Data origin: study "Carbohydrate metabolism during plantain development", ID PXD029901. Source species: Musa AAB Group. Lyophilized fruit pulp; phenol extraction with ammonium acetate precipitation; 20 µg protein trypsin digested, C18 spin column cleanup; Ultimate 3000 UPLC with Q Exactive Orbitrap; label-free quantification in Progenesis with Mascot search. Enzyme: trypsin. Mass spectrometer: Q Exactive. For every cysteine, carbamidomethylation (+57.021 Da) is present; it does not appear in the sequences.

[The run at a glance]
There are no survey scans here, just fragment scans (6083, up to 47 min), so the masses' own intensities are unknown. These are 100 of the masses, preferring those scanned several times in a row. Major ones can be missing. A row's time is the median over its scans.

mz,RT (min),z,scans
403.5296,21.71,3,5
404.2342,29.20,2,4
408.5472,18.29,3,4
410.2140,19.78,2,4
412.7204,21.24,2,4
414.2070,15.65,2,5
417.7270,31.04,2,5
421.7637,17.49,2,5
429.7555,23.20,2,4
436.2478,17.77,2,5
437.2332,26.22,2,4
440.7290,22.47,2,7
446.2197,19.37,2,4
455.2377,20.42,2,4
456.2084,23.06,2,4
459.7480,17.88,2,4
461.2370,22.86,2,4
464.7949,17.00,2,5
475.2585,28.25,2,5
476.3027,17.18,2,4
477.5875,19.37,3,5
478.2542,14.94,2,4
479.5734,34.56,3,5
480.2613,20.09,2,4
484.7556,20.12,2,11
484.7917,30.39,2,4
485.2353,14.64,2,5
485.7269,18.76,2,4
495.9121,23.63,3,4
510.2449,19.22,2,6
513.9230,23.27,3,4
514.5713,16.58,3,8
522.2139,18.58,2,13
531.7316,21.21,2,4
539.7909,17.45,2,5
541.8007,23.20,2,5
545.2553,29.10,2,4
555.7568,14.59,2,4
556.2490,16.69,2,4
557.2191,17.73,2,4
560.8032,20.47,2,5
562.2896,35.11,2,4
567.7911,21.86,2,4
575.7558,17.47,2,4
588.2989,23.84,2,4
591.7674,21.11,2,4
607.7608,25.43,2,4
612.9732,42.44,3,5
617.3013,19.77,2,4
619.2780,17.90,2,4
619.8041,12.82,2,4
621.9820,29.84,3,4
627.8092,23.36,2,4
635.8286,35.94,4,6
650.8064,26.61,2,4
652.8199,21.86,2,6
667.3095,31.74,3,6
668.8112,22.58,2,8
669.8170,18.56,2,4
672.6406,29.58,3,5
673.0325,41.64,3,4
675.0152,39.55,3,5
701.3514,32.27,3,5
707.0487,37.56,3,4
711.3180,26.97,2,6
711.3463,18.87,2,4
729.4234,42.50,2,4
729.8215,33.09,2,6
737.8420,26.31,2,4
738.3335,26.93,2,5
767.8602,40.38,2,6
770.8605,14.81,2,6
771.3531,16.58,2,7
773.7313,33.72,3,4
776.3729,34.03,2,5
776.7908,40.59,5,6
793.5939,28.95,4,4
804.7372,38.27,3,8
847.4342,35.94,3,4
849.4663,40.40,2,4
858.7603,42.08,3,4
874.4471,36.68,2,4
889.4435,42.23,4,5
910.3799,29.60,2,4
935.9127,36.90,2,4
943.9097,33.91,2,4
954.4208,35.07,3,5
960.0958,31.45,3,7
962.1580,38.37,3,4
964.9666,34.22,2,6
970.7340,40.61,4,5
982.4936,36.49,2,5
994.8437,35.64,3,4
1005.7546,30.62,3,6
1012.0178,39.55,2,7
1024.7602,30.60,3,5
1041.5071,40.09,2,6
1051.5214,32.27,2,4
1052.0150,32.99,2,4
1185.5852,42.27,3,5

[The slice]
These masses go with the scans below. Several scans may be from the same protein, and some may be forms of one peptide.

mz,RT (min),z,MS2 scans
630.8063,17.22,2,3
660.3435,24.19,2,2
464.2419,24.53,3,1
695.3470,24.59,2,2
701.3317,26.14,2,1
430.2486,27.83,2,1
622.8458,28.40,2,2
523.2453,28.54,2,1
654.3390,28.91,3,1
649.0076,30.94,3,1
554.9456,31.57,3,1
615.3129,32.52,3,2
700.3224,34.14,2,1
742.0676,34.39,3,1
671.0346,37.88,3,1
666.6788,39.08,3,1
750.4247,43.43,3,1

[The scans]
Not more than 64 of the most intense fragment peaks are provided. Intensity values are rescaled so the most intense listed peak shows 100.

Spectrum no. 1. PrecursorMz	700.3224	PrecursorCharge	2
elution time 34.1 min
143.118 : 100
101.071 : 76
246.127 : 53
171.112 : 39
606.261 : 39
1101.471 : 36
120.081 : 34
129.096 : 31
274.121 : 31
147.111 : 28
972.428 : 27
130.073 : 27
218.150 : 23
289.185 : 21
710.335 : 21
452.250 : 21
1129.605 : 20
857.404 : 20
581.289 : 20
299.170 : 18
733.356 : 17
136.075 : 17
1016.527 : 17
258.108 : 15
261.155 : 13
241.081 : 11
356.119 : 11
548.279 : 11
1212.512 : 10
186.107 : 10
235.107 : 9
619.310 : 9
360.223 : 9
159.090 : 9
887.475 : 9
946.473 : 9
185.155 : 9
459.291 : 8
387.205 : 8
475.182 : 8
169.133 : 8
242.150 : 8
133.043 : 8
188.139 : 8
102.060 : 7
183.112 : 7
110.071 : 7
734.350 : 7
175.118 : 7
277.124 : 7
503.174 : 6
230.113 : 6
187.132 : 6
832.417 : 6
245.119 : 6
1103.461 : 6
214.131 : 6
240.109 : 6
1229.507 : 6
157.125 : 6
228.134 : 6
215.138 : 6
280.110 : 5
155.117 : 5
Marked peaks: [(147.111, "y1 +K"), (218.150, "y2 +A"), (289.185, "y3 +A"), (452.250, "y4 +Y"), (581.289, "y5 +E"), (710.335, "y6 +E"), (857.404, "y7 +F"), (972.428, "y8 +D"), (1101.471, "y9 +E"), (171.112, "b2 +GL"), (299.170, "b3 +Q"), (1212.512, "y10-NH3"), (606.261, "y10-H2O^2"), (143.118, "a2"), (230.113, "int. QE-CO"), (235.107, "int. YA"), (242.150, "int. LQ"), (258.108, "int. QE"), (101.071, "Imm-Q"), (120.081, "Imm-F"), (136.075, "Imm-Y")]
Peptide matches:
* GLQEDFEEYAAK: 99%
From: (wild Malaysian banana) hypothetical protein (GSMUA_285430.1, A0A804HP51, Musa acuminata)

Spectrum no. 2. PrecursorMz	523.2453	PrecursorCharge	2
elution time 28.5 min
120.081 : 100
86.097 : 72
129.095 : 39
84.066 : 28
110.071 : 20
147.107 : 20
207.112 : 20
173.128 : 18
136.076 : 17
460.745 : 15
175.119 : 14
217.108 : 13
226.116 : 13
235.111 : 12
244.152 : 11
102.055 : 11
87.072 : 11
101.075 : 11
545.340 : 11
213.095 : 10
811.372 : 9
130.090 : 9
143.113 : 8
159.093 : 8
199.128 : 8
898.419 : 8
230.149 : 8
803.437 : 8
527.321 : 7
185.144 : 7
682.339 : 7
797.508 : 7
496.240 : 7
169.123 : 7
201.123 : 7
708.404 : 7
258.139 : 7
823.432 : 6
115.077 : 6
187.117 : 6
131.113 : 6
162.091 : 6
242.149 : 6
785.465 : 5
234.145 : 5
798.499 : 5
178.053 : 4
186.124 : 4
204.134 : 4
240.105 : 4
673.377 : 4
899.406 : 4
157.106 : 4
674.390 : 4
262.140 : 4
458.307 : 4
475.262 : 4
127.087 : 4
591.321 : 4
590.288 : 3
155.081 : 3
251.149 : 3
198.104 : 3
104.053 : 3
Marked peaks: [(262.140, "y2 +DK"), (496.240, "y4 +SF"), (682.339, "y6 +SV"), (811.372, "y7 +E"), (898.419, "y8 +S"), (235.111, "b2 +FS"), (207.112, "a2"), (102.055, "Imm-E"), (120.081, "Imm-F")]
Peptide matches:
* FSESVSFDK: 99%
From: argininosuccinate lyase (GSMUA_20470.1, A0A804L4C1, Musa acuminata)

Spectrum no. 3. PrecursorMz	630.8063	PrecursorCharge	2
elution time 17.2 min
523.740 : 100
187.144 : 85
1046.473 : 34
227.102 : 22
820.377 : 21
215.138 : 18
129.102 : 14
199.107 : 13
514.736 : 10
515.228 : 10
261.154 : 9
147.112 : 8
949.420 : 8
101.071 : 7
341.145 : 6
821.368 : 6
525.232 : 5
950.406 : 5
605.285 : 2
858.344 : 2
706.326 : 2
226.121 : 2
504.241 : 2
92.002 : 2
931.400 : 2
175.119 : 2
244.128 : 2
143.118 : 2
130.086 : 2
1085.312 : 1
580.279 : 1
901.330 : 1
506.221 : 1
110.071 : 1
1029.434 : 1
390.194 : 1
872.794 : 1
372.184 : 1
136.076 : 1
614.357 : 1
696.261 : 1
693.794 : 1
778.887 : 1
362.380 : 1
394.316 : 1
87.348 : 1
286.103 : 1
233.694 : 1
Marked peaks: [(147.112, "y1 +K"), (261.154, "y2 +N"), (390.194, "y3 +E"), (504.241, "y4 +N"), (605.285, "y5 +T"), (706.326, "y6 +T"), (820.377, "y7 +N"), (949.420, "y8 +E"), (1046.473, "y9 +P"), (523.740, "y9^2"), (580.279, "y10^2 +L"), (215.138, "b2 +TL"), (129.102, "y1-H2O"), (130.086, "y1-NH3"), (244.128, "y2-NH3"), (372.184, "y3-H2O"), (931.400, "y8-H2O"), (1029.434, "y9-NH3"), (514.736, "y9-H2O^2"), (515.228, "y9-NH3^2"), (187.144, "a2"), (199.107, "int. PE-CO"), (227.102, "int. PE"), (341.145, "int. PEN")]
Peptide matches:
* TLPENTTNENK: 99%
From: (wild Malaysian banana) hypothetical protein (GSMUA_285430.1, A0A804HP51, Musa acuminata)

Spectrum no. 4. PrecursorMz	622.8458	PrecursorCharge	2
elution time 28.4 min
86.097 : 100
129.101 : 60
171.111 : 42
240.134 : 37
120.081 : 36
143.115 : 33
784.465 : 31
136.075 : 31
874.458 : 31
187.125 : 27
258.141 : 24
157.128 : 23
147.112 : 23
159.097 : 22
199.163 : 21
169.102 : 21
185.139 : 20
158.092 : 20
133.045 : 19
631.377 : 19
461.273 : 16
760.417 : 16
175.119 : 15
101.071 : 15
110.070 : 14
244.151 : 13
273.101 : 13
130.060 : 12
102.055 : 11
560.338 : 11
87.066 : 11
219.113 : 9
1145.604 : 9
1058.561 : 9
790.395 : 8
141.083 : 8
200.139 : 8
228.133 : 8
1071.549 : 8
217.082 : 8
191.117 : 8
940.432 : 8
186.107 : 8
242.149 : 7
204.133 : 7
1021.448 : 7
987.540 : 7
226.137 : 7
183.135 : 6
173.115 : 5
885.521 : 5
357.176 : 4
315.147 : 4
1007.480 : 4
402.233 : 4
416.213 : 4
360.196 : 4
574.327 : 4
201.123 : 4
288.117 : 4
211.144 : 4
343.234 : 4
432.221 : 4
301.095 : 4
Marked peaks: [(147.112, "y1 +K"), (461.273, "y5"), (560.338, "y6 +V"), (631.377, "y7 +A"), (760.417, "y8 +E"), (874.458, "y9 +N"), (987.540, "y10 +L"), (1145.604, "y12 +SA"), (258.141, "b3 +VSA"), (129.101, "y1-H2O"), (240.134, "b3-H2O"), (228.133, "int. VAG"), (242.149, "int. AVA"), (357.176, "int. LNE"), (86.097, "Imm-L/I"), (102.055, "Imm-E")]
Peptide matches:
* VSALNEAVAGSVK: 98%
From: (wild Malaysian banana) hypothetical protein (GSMUA_191420.1, A0A8D7ALI2, Musa acuminata)

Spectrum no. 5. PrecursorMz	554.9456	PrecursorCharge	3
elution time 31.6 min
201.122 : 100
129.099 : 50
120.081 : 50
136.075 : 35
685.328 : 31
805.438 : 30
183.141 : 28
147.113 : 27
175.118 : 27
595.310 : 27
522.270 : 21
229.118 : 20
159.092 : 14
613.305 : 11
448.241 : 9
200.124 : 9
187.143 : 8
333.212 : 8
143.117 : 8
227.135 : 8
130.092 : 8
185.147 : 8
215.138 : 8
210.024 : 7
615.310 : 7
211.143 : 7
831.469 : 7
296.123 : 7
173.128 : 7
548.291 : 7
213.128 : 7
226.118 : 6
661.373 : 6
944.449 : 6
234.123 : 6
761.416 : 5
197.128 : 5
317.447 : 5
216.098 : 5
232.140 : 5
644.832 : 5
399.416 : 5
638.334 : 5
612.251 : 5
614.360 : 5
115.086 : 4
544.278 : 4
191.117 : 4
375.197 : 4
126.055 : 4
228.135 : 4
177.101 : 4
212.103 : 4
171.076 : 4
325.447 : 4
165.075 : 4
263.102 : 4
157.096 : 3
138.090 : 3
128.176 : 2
Marked peaks: [(147.113, "y1 +K"), (333.212, "y3 +SV"), (448.241, "y4 +D"), (595.310, "y5 +F"), (805.438, "y7 +PL"), (229.118, "b2 +DL"), (644.832, "y11-H2O^2"), (201.122, "a2"), (120.081, "Imm-F")]
Peptide matches:
* DLQEDKEPLFDSVK: 90%
From: argininosuccinate lyase (GSMUA_20470.1, A0A804L4C1, Musa acuminata)

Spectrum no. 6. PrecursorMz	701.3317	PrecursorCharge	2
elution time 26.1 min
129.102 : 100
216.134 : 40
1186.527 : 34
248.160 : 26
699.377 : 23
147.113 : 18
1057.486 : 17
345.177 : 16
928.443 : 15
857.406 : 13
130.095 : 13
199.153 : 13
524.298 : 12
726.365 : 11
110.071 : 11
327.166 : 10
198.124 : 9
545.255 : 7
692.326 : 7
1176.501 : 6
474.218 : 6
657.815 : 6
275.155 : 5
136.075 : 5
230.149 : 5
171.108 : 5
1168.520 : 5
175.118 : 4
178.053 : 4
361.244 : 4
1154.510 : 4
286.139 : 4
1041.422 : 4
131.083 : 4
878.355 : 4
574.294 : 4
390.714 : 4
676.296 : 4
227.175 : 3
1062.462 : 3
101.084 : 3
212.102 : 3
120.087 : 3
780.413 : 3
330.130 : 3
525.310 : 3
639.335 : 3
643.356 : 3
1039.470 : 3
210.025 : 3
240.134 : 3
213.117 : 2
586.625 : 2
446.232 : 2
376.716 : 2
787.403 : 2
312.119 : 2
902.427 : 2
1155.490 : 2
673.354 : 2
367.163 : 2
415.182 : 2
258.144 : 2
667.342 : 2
Marked peaks: [(147.113, "y1 +K"), (248.160, "y2 +T"), (361.244, "y3 +I"), (639.335, "y5 +DY"), (726.365, "y6 +S"), (857.406, "y7 +M"), (928.443, "y8 +A"), (1057.486, "y9 +E"), (1186.527, "y10 +E"), (657.815, "y11^2 +K"), (216.134, "b2 +SK"), (345.177, "b3 +E"), (474.218, "b4 +E"), (545.255, "b5 +A"), (676.296, "b6 +M"), (878.355, "b8 +SD"), (1041.422, "b9 +Y"), (1154.510, "b10 +I"), (129.102, "y1-H2O"), (230.149, "y2-H2O"), (1039.470, "y9-H2O"), (1168.520, "y10-H2O"), (198.124, "b2-H2O"), (327.166, "b3-H2O"), (692.326, "prec-H2O^2"), (240.134, "int. KE-H2O"), (258.144, "int. KE"), (312.119, "int. EEA-H2O"), (330.130, "int. EEA"), (136.075, "Imm-Y")]
Peptide matches:
* SKEEAMSDYITK: 99%
From: (wild Malaysian banana) hypothetical protein (GSMUA_285430.1, A0A804HP51, Musa acuminata)
Further peaks fit a co-eluting peptide: IINCDNVQEAAR [z=2] - y1 175.118, b2 227.175, y4 446.232, y5 574.294, y7 787.403, y8 902.427, y9 1062.462, y10 1176.501

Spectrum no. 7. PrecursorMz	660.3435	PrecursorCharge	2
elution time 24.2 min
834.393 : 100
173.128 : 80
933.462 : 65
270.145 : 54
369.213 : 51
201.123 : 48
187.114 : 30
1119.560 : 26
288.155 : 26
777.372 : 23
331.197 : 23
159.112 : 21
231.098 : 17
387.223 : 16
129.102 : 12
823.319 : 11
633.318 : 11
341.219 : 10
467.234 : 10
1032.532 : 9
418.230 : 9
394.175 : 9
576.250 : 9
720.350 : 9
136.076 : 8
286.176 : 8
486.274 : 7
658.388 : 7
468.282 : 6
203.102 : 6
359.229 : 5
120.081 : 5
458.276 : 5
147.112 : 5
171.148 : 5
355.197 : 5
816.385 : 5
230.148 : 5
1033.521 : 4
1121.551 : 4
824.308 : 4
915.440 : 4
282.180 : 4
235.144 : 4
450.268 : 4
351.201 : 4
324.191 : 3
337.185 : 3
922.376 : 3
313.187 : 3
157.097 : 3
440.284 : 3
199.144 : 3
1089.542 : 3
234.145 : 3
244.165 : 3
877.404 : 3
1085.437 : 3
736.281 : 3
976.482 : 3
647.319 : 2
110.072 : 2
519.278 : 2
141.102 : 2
Marked peaks: [(147.112, "y1 +K"), (234.145, "y2 +S"), (331.197, "y3 +P"), (418.230, "y4 +S"), (519.278, "y5 +T"), (633.318, "y7 +GG"), (720.350, "y8 +S"), (777.372, "y9 +G"), (834.393, "y10 +G"), (933.462, "y11 +V"), (467.234, "y11^2"), (1032.532, "y12 +V"), (1119.560, "y13 +S"), (201.123, "b2 +SI"), (288.155, "b3 +S"), (387.223, "b4 +V"), (129.102, "y1-H2O"), (313.187, "y3-H2O"), (816.385, "y10-H2O"), (270.145, "b3-H2O"), (369.213, "b4-H2O"), (468.282, "b5-H2O"), (173.128, "a2"), (359.229, "a4"), (157.097, "int. VG"), (171.148, "int. VV-CO"), (199.144, "int. VV"), (286.176, "int. SVV")]
Peptide matches:
* SISVVGGSGGTSPSK: 99%
From: (wild Malaysian banana) hypothetical protein (GSMUA_191420.1, A0A8D7ALI2, Musa acuminata)

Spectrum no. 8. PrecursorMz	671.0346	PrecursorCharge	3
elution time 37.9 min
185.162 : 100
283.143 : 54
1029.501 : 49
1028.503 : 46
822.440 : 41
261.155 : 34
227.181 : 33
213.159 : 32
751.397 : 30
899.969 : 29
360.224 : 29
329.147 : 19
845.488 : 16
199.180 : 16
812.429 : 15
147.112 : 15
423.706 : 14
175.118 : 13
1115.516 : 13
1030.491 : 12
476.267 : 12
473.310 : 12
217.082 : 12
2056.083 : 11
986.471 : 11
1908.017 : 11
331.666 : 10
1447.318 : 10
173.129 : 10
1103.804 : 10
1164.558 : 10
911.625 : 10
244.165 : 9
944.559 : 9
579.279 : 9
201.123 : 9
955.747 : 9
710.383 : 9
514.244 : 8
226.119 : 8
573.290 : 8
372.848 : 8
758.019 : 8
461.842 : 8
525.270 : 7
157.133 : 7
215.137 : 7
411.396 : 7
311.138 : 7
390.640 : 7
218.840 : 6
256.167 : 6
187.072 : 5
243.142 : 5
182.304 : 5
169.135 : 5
Marked peaks: [(147.112, "y1 +K"), (261.155, "y2 +N"), (360.224, "y3 +V"), (473.310, "y4 +L"), (751.397, "y6 +DY"), (822.440, "y7 +A"), (899.969, "y17^2"), (213.159, "b2 +VL"), (185.162, "a2"), (226.119, "int. PAG")]
Peptide matches:
* VLPAGHLDATTLADYLVNK: 90%
From: argininosuccinate lyase (GSMUA_20470.1, A0A804L4C1, Musa acuminata)

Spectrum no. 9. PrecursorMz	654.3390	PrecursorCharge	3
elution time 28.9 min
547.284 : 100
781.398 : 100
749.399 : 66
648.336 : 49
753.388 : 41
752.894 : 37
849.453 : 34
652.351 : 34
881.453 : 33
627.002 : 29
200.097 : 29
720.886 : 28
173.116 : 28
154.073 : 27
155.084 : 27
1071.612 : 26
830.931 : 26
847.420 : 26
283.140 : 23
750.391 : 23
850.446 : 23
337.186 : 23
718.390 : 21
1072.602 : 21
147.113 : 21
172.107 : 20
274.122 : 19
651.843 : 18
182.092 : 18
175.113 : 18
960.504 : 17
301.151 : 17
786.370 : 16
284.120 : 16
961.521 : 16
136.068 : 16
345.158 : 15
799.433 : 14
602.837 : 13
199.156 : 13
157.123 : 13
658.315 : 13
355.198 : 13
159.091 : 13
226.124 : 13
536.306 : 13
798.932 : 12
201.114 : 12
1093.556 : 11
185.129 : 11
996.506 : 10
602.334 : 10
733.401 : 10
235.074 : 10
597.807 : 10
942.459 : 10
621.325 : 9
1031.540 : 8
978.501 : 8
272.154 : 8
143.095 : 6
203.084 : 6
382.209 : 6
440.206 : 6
Marked peaks: [(1093.556, "y9"), (547.284, "y9^2"), (597.807, "y10^2 +T"), (752.894, "y13^2 +PVN"), (781.398, "y14^2 +G"), (830.931, "y15^2 +V"), (881.453, "y16^2 +T"), (301.151, "b3 +QAT"), (720.886, "y13-CH4SO^2"), (798.932, "y15-CH4SO^2"), (849.453, "y16-CH4SO^2"), (182.092, "b2-H2O"), (283.140, "b3-H2O"), (284.120, "b3-NH3"), (382.209, "b4-H2O"), (440.206, "b5-NH3"), (749.399, "b8-H2O"), (750.391, "b8-NH3"), (850.446, "b9-H2O"), (172.107, "a2"), (648.336, "prec-H2O^3"), (355.198, "int. TVGP"), (799.433, "y15-CH4SO^2 iso1")]
Peptide matches:
* QATVGPVNTSRPGIFNM(+15.99)R: 85%
From: (wild Malaysian banana) hypothetical protein (GSMUA_285430.1, A0A804HP51, Musa acuminata)

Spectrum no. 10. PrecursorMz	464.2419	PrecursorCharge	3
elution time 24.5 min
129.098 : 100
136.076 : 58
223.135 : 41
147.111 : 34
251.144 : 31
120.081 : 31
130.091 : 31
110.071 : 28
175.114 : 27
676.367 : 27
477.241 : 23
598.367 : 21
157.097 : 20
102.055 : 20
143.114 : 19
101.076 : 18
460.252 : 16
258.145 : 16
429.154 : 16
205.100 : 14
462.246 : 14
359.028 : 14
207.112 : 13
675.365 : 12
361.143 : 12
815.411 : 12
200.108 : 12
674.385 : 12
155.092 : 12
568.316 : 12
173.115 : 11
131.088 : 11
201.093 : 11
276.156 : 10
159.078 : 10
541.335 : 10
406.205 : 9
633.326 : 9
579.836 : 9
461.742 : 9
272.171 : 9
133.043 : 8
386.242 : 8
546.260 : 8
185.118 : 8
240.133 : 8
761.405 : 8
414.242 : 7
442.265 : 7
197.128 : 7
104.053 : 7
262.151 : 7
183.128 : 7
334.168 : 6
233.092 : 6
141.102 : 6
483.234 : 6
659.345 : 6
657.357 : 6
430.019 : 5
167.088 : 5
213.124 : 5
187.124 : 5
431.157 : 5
Marked peaks: [(262.151, "y2 +SR"), (406.205, "y4 +GS"), (633.326, "y7 +GIG"), (442.265, "b4"), (541.335, "b5 +V"), (598.367, "b6 +G"), (815.411, "b8 +CG"), (213.124, "b4-NH3^2"), (133.043, "Imm-C(cam)")]
Peptide matches:
* KVVDVGCGIGGSSR: 90%
From: (wild Malaysian banana) hypothetical protein (GSMUA_97570.1, A0A804HWV7, Musa acuminata)

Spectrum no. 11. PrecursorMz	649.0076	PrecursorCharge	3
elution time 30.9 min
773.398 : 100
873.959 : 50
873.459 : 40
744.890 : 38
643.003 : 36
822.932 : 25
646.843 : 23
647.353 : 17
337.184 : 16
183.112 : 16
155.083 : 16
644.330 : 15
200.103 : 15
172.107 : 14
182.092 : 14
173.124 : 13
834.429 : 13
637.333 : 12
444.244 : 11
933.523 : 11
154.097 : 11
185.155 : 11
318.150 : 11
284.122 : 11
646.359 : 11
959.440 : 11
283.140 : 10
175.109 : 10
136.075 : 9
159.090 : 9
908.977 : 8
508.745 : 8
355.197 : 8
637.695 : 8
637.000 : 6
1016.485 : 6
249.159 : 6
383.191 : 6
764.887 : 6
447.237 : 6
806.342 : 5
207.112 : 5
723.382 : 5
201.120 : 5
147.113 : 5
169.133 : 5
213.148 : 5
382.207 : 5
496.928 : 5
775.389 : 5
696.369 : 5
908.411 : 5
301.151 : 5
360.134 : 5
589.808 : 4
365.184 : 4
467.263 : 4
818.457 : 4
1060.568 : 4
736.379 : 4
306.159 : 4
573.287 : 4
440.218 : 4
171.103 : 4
Compared with scan 9, the neutral mass is about 15.99 Da lighter. Recurring here: scan 9's b3. Shifted by that mass, divided by the ion's charge: scan 9's y10^2 to 589.808, y13^2 to 744.890, y14^2 to 773.398, y15^2 to 822.932, y16^2 to 873.459.
Marked peaks: [(306.159, "y2 +MR"), (834.429, "y7"), (589.808, "y10^2 +TSR"), (696.369, "y12^2 +VN"), (744.890, "y13^2 +P"), (773.398, "y14^2 +G"), (822.932, "y15^2 +V"), (873.459, "y16^2 +T"), (908.977, "y17^2 +A"), (200.103, "b2 +QA"), (301.151, "b3 +T"), (736.379, "y13-NH3^2"), (764.887, "y14-NH3^2"), (182.092, "b2-H2O"), (283.140, "b3-H2O"), (284.122, "b3-NH3"), (382.207, "b4-H2O"), (383.191, "b4-NH3"), (440.218, "b5-NH3"), (172.107, "a2"), (643.003, "prec-H2O^3"), (355.197, "int. TVGP"), (873.959, "y16^2 iso1")]
Peptide matches:
* QATVGPVNTSRPGIFNMR: 99%
From: (wild Malaysian banana) hypothetical protein (GSMUA_285430.1, A0A804HP51, Musa acuminata)

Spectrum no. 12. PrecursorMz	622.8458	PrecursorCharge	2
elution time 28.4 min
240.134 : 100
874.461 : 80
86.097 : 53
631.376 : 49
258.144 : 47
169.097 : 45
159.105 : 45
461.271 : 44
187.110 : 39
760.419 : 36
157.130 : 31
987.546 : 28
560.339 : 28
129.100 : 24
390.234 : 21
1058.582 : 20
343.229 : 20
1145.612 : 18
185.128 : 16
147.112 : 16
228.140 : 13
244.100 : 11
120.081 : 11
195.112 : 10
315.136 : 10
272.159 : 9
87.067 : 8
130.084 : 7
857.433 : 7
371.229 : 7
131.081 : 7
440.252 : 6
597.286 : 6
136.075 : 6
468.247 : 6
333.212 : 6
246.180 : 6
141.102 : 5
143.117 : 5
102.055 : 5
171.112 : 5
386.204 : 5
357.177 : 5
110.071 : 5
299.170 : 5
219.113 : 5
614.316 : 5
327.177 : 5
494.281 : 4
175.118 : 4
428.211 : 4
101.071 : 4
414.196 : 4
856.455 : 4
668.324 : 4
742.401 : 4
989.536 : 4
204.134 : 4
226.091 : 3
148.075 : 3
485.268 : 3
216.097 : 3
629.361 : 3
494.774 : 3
Same precursor as scan 4 and at about the same time. The peaks in common include that scan's y1, y5, y6, y7, y8, y9, y10 and y12.
Marked peaks: [(147.112, "y1 +K"), (246.180, "y2 +V"), (333.212, "y3 +S"), (390.234, "y4 +G"), (461.271, "y5 +A"), (560.339, "y6 +V"), (631.376, "y7 +A"), (760.419, "y8 +E"), (874.461, "y9 +N"), (987.546, "y10 +L"), (494.281, "y10^2"), (1058.582, "y11 +A"), (1145.612, "y12 +S"), (187.110, "b2 +VS"), (258.144, "b3 +A"), (371.229, "b4 +L"), (485.268, "b5 +N"), (614.316, "b6 +E"), (130.084, "y1-NH3"), (272.159, "y6-NH3^2"), (742.401, "y8-H2O"), (856.455, "y9-H2O"), (857.433, "y9-NH3"), (169.097, "b2-H2O"), (240.134, "b3-H2O"), (468.247, "b5-NH3"), (597.286, "b6-NH3"), (668.324, "b7-NH3"), (143.117, "int. AV-CO"), (171.112, "int. AV"), (185.128, "int. AL"), (216.097, "int. AGS"), (299.170, "int. ALN"), (357.177, "int. LNE"), (386.204, "int. SALN"), (414.196, "int. NEAV"), (428.211, "int. ALNE"), (86.097, "Imm-L/I"), (102.055, "Imm-E")]
Peptide matches:
* VSALNEAVAGSVK: 99%
From: (wild Malaysian banana) hypothetical protein (GSMUA_191420.1, A0A8D7ALI2, Musa acuminata)

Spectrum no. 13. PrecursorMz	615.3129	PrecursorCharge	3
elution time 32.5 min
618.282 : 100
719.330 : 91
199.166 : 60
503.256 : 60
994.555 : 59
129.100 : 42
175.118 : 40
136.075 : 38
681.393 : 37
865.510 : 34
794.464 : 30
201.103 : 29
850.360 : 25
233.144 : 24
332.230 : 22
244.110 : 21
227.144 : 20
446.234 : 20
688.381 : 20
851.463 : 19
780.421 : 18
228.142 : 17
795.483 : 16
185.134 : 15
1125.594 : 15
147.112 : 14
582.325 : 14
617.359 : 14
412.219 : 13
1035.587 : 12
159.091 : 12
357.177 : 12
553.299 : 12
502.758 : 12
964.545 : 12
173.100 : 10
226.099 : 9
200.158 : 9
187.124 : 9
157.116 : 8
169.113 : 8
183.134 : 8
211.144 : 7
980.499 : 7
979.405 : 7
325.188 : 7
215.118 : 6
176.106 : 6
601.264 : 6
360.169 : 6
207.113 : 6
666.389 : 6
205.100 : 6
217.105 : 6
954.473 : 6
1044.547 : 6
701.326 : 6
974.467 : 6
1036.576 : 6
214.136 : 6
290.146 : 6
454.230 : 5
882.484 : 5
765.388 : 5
Marked peaks: none
Peptide matches: unknown
Some peaks fit a peptide that may have been co-isolated: KPVQEVLAEMTNGGVDR [z=3] - y1 175.118, y2 290.146, y4 446.234, y5 503.256, b5 582.325, b6 681.393, b8 865.510, b9 994.555, b10 1125.594

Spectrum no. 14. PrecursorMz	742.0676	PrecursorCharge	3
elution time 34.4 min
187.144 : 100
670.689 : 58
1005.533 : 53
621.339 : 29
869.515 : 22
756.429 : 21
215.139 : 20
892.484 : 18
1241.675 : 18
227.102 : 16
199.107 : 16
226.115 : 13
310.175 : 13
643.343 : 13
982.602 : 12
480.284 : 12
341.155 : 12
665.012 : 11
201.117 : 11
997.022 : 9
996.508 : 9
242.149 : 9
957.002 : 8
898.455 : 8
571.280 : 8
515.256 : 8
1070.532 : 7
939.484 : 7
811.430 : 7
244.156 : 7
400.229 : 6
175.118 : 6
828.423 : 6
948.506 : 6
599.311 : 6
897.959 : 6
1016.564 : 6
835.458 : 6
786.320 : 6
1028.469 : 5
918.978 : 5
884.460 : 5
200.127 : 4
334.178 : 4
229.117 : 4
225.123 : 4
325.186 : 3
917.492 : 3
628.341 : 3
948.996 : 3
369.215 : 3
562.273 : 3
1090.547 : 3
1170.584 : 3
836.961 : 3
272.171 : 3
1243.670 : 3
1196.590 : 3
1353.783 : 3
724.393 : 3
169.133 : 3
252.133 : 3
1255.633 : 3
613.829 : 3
Against scan 3, this peptide measures about 963.58 Da heavier. Recurring here: that scan's b2. Moved by the same mass, divided by the ion's charge: that scan's y3 to 1353.783 (y11 here), y9^2 to 1005.533 (y17^2 here).
Marked peaks: [(310.175, "y2 +YK"), (480.284, "y4 +GL"), (643.343, "y5 +Y"), (756.429, "y6 +L"), (869.515, "y7 +I"), (982.602, "y8 +L"), (1353.783, "y11 +ENK"), (835.458, "y14^2 +TTN"), (892.484, "y15^2 +N"), (957.002, "y16^2 +E"), (1005.533, "y17^2 +P"), (670.689, "y17^3"), (215.139, "b2 +TL"), (948.506, "y16-NH3^2"), (996.508, "y17-H2O^2"), (997.022, "y17-NH3^2"), (948.996, "b17-H2O^2"), (187.144, "a2"), (199.107, "int. PE-CO"), (227.102, "int. PE"), (334.178, "int. LYG")]
Peptide matches:
* TLPENTTNENKLILYGLYK: 99%
From: (wild Malaysian banana) hypothetical protein (GSMUA_285430.1, A0A804HP51, Musa acuminata)

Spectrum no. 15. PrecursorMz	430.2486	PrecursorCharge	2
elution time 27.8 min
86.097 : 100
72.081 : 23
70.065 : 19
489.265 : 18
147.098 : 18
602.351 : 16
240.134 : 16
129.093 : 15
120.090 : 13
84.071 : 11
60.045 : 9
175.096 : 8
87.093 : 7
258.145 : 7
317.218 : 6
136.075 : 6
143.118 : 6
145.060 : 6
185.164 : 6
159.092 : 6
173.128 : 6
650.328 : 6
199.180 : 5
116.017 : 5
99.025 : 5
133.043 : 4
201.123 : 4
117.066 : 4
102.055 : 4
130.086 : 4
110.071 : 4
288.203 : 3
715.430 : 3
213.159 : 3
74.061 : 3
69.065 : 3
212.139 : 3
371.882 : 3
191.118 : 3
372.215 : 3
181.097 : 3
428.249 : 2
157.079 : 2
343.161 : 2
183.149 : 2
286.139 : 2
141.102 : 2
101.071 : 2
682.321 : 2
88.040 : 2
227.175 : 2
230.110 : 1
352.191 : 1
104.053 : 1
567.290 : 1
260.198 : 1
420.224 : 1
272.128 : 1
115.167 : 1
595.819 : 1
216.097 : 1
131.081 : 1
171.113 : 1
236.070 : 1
Marked peaks: [(260.198, "y2 +IK"), (317.218, "y3 +G"), (489.265, "y5 +GD"), (602.351, "y6 +L"), (715.430, "y7 +I"), (145.060, "b2 +GS"), (258.145, "b3 +I"), (428.249, "b5 +LG"), (130.086, "y1-NH3"), (240.134, "b3-H2O"), (117.066, "a2"), (143.118, "int. LG-CO"), (171.113, "int. LG"), (173.128, "int. SI-CO"), (199.180, "int. IL-CO"), (201.123, "int. SI"), (227.175, "int. IL"), (286.139, "int. LGD"), (343.161, "int. LGDG"), (60.045, "Imm-S"), (86.097, "Imm-L/I"), (88.040, "Imm-D")]
Peptide matches:
* GSILGDGIK: 99%
From: Glutathione peroxidase (GSMUA_21570.1, A0A804L3Y3, Musa acuminata)

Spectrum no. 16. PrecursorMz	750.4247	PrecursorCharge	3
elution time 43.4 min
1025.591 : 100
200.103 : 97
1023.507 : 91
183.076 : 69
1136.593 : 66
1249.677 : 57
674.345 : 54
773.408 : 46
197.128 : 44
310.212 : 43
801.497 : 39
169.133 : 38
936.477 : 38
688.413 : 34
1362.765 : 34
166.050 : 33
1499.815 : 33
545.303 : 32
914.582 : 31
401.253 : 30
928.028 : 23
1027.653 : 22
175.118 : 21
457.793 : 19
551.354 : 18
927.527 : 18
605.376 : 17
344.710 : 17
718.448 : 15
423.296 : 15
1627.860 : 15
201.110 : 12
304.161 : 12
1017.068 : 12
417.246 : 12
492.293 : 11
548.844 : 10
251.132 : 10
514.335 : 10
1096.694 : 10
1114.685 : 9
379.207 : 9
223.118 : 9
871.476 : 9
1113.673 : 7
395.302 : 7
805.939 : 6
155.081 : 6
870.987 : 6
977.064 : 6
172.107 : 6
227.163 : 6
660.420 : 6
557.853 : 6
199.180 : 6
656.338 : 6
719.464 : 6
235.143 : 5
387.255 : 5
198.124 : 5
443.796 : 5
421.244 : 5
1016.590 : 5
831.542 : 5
Marked peaks: [(175.118, "y1 +R"), (304.161, "y2 +E"), (417.246, "y3 +L"), (545.303, "y4 +Q"), (674.345, "y5 +E"), (773.408, "y6 +V"), (936.477, "y7 +Y"), (1023.507, "y8 +S"), (1136.593, "y9 +L"), (1249.677, "y10 +L"), (1362.765, "y11 +L"), (1499.815, "y12 +H"), (1627.860, "y13 +Q"), (870.987, "y14^2 +L"), (927.527, "y15^2 +L"), (977.064, "y16^2 +V"), (1025.591, "y17^2 +P"), (200.103, "b2 +AQ"), (1113.673, "b10"), (656.338, "y5-H2O"), (805.939, "y13-NH3^2"), (1016.590, "y17-H2O^2"), (1017.068, "y17-NH3^2"), (183.076, "b2-NH3"), (492.293, "b9-NH3^2"), (172.107, "a2"), (169.133, "int. PV-CO"), (197.128, "int. PV"), (310.212, "int. PVL"), (379.207, "int. LQH"), (423.296, "int. PVLL"), (551.354, "int. PVLLQ"), (688.413, "int. PVLLQH"), (928.028, "y15^2 iso1"), (1114.685, "b10 iso1")]
Peptide matches:
* AQPVLLQHLLLSYVEQLER: 99%
From: argininosuccinate lyase (GSMUA_20470.1, A0A804L4C1, Musa acuminata)

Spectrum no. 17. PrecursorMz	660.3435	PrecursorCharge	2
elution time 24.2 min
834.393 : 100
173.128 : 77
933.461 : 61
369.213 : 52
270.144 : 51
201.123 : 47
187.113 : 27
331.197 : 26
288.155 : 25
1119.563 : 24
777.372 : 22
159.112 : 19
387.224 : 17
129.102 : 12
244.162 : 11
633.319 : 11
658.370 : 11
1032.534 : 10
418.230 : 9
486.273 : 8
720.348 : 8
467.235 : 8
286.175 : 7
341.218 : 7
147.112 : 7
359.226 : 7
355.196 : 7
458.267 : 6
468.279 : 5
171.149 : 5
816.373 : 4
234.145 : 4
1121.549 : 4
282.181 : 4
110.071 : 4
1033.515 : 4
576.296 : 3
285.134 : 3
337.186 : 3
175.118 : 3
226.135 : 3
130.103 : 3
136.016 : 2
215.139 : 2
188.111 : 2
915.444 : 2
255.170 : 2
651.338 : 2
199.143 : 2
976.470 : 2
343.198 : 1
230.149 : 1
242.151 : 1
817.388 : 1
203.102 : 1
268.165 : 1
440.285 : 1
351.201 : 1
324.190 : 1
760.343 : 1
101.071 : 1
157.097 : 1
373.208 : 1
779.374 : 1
The same precursor as scan 7 and at about the same time. The peaks in common include scan 7's y7, y8, y9, y10, y11, y11^2, y12 and y13.
Marked peaks: [(147.112, "y1 +K"), (234.145, "y2 +S"), (331.197, "y3 +P"), (418.230, "y4 +S"), (576.296, "y6 +GT"), (633.319, "y7 +G"), (720.348, "y8 +S"), (777.372, "y9 +G"), (834.393, "y10 +G"), (933.461, "y11 +V"), (467.235, "y11^2"), (1032.534, "y12 +V"), (1119.563, "y13 +S"), (201.123, "b2 +SI"), (288.155, "b3 +S"), (387.224, "b4 +V"), (129.102, "y1-H2O"), (760.343, "y9-NH3"), (915.444, "y11-H2O"), (270.144, "b3-H2O"), (369.213, "b4-H2O"), (468.279, "b5-H2O"), (173.128, "a2"), (359.226, "a4"), (651.338, "prec-H2O^2"), (157.097, "int. VG"), (171.149, "int. VV-CO"), (199.143, "int. VV"), (268.165, "int. SVV-H2O"), (286.175, "int. SVV"), (343.198, "int. SVVG")]
Peptide matches:
* SISVVGGSGGTSPSK: 99%
From: (wild Malaysian banana) hypothetical protein (GSMUA_191420.1, A0A8D7ALI2, Musa acuminata)

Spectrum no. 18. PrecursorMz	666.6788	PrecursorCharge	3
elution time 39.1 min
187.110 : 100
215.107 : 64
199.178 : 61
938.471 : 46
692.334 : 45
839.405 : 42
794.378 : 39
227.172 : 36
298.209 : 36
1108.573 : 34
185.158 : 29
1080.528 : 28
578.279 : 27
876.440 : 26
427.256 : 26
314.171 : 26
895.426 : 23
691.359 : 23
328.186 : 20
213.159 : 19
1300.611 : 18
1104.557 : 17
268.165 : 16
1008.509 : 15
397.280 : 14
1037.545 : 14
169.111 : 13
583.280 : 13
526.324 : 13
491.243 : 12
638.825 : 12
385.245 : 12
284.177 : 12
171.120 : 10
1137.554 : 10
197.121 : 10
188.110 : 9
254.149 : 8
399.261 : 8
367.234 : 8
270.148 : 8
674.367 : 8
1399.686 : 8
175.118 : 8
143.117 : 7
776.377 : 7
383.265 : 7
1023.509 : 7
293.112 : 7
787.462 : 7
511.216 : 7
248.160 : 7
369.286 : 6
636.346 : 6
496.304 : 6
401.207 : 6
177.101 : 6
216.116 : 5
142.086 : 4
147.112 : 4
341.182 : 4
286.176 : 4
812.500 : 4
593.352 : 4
Marked peaks: [(147.112, "y1 +K"), (583.280, "y5"), (794.378, "y7 +PN"), (895.426, "y8 +T"), (1008.509, "y9 +I"), (1137.554, "y10 +E"), (1300.611, "y11 +Y"), (1399.686, "y12 +V"), (314.171, "b3 +DVV"), (776.377, "y7-H2O"), (187.110, "a2"), (286.176, "a3"), (385.245, "int. VATI"), (511.216, "int. PNPSD")]
Peptide matches:
* DVVATIVYEITPNPSDHK: 99%
From: (wild Malaysian banana) hypothetical protein (GSMUA_191420.1, A0A8D7ALI2, Musa acuminata)

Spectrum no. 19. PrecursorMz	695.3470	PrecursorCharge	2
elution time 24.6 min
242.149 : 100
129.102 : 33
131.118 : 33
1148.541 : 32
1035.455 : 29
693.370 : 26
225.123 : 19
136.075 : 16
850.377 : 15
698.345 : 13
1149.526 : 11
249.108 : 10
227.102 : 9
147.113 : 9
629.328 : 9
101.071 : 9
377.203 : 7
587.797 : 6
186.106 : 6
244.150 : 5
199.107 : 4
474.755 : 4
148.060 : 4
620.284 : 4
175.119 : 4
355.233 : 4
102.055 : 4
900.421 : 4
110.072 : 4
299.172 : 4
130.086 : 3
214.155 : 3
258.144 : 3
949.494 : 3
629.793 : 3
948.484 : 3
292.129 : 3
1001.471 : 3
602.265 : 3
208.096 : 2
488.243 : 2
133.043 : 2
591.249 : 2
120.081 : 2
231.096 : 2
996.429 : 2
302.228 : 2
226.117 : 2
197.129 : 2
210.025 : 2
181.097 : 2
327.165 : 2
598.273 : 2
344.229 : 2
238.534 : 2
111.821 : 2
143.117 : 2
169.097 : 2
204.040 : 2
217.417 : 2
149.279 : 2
Marked peaks: [(148.060, "y1 +E"), (249.108, "y2 +T"), (377.203, "y3 +K"), (620.284, "y5 +NE"), (850.377, "y7 +TE"), (1035.455, "y9 +GQ"), (1148.541, "y10 +I"), (242.149, "b2 +LQ"), (355.233, "b3 +I"), (231.096, "y2-H2O"), (629.793, "y11-H2O^2"), (225.123, "b2-NH3"), (214.155, "a2"), (258.144, "int. EK"), (299.172, "int. QIG"), (101.071, "Imm-Q"), (102.055, "Imm-E")]
Peptide matches:
* LQIGQTENEKTE: 99%
From: argininosuccinate lyase (GSMUA_20470.1, A0A804L4C1, Musa acuminata)

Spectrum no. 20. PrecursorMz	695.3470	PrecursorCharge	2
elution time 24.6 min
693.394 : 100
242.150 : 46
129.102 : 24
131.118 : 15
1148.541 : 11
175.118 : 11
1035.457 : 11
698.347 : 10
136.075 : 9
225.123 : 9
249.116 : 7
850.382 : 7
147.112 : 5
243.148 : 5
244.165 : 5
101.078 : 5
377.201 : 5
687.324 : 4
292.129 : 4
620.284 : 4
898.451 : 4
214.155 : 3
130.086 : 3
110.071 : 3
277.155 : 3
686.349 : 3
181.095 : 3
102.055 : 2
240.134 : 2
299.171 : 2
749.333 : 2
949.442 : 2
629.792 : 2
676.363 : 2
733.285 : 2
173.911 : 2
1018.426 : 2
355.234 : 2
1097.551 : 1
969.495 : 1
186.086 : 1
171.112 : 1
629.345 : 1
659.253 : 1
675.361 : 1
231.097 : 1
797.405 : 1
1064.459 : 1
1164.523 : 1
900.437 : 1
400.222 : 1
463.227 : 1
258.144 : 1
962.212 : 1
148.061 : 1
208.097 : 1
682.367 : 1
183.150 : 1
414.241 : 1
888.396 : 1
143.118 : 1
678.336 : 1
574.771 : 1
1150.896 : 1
The same precursor as scan 19 and at about the same time. Recurring here: that scan's b2, b3, y1, y3, y5, y7, y9 and y10.
Marked peaks: [(148.061, "y1 +E"), (377.201, "y3 +KT"), (620.284, "y5 +NE"), (749.333, "y6 +E"), (850.382, "y7 +T"), (1035.457, "y9 +GQ"), (1148.541, "y10 +I"), (574.771, "y10^2"), (242.150, "b2 +LQ"), (355.234, "b3 +I"), (231.097, "y2-H2O"), (1018.426, "y9-NH3"), (629.792, "y11-H2O^2"), (225.123, "b2-NH3"), (214.155, "a2"), (686.349, "prec-H2O^2"), (299.171, "int. QIG"), (400.222, "int. IGQT"), (102.055, "Imm-E")]
Peptide matches:
* LQIGQTENEKTE: 99%
From: argininosuccinate lyase (GSMUA_20470.1, A0A804L4C1, Musa acuminata)

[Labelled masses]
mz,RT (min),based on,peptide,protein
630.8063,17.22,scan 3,TLPENTTNENK,(wild Malaysian banana) hypothetical protein (A0A804HP51)
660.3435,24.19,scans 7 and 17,SISVVGGSGGTSPSK,(wild Malaysian banana) hypothetical protein (A0A8D7ALI2)
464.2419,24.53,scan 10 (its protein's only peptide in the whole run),KVVDVGCGIGGSSR,(wild Malaysian banana) hypothetical protein (A0A804HWV7) (rests on one peptide)
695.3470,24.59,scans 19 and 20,LQIGQTENEKTE,argininosuccinate lyase (A0A804L4C1)
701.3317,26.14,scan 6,SKEEAMSDYITK,(wild Malaysian banana) hypothetical protein (A0A804HP51)
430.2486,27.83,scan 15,GSILGDGIK,Glutathione peroxidase (A0A804L3Y3)
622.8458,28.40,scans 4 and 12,VSALNEAVAGSVK,(wild Malaysian banana) hypothetical protein (A0A8D7ALI2)
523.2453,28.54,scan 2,FSESVSFDK,argininosuccinate lyase (A0A804L4C1)
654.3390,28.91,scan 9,QATVGPVNTSRPGIFNM(+15.99)R,(wild Malaysian banana) hypothetical protein (A0A804HP51)
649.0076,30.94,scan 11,QATVGPVNTSRPGIFNMR,(wild Malaysian banana) hypothetical protein (A0A804HP51)
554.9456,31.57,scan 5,DLQEDKEPLFDSVK,argininosuccinate lyase (A0A804L4C1)
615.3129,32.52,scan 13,unknown,-
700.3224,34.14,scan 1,GLQEDFEEYAAK,(wild Malaysian banana) hypothetical protein (A0A804HP51)
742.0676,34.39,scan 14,TLPENTTNENKLILYGLYK,(wild Malaysian banana) hypothetical protein (A0A804HP51)
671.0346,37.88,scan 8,VLPAGHLDATTLADYLVNK,argininosuccinate lyase (A0A804L4C1)
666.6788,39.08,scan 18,DVVATIVYEITPNPSDHK,(wild Malaysian banana) hypothetical protein (A0A8D7ALI2)
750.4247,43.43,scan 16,AQPVLLQHLLLSYVEQLER,argininosuccinate lyase (A0A804L4C1)

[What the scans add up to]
- Scans 1, 3, 6, 9, 11 and 14: 5 peptides of (wild Malaysian banana) hypothetical protein (GSMUA_285430.1, A0A804HP51, Musa acuminata). These scans cover residues 2-13, 16-52 and 67-78 of its 91 residues.
- Scans 2, 5, 8, 16, 19 and 20: 5 peptides of argininosuccinate lyase (GSMUA_20470.1, A0A804L4C1, Musa acuminata). These scans cover residues 115-123, 255-273, 415-428, 454-472 and 551-562 of its 562 residues.
- Scans 4, 7, 12, 17 and 18: 3 peptides of (wild Malaysian banana) hypothetical protein (GSMUA_191420.1, A0A8D7ALI2, Musa acuminata). These scans cover residues 30-42, 82-96 and 175-192 of its 204 residues.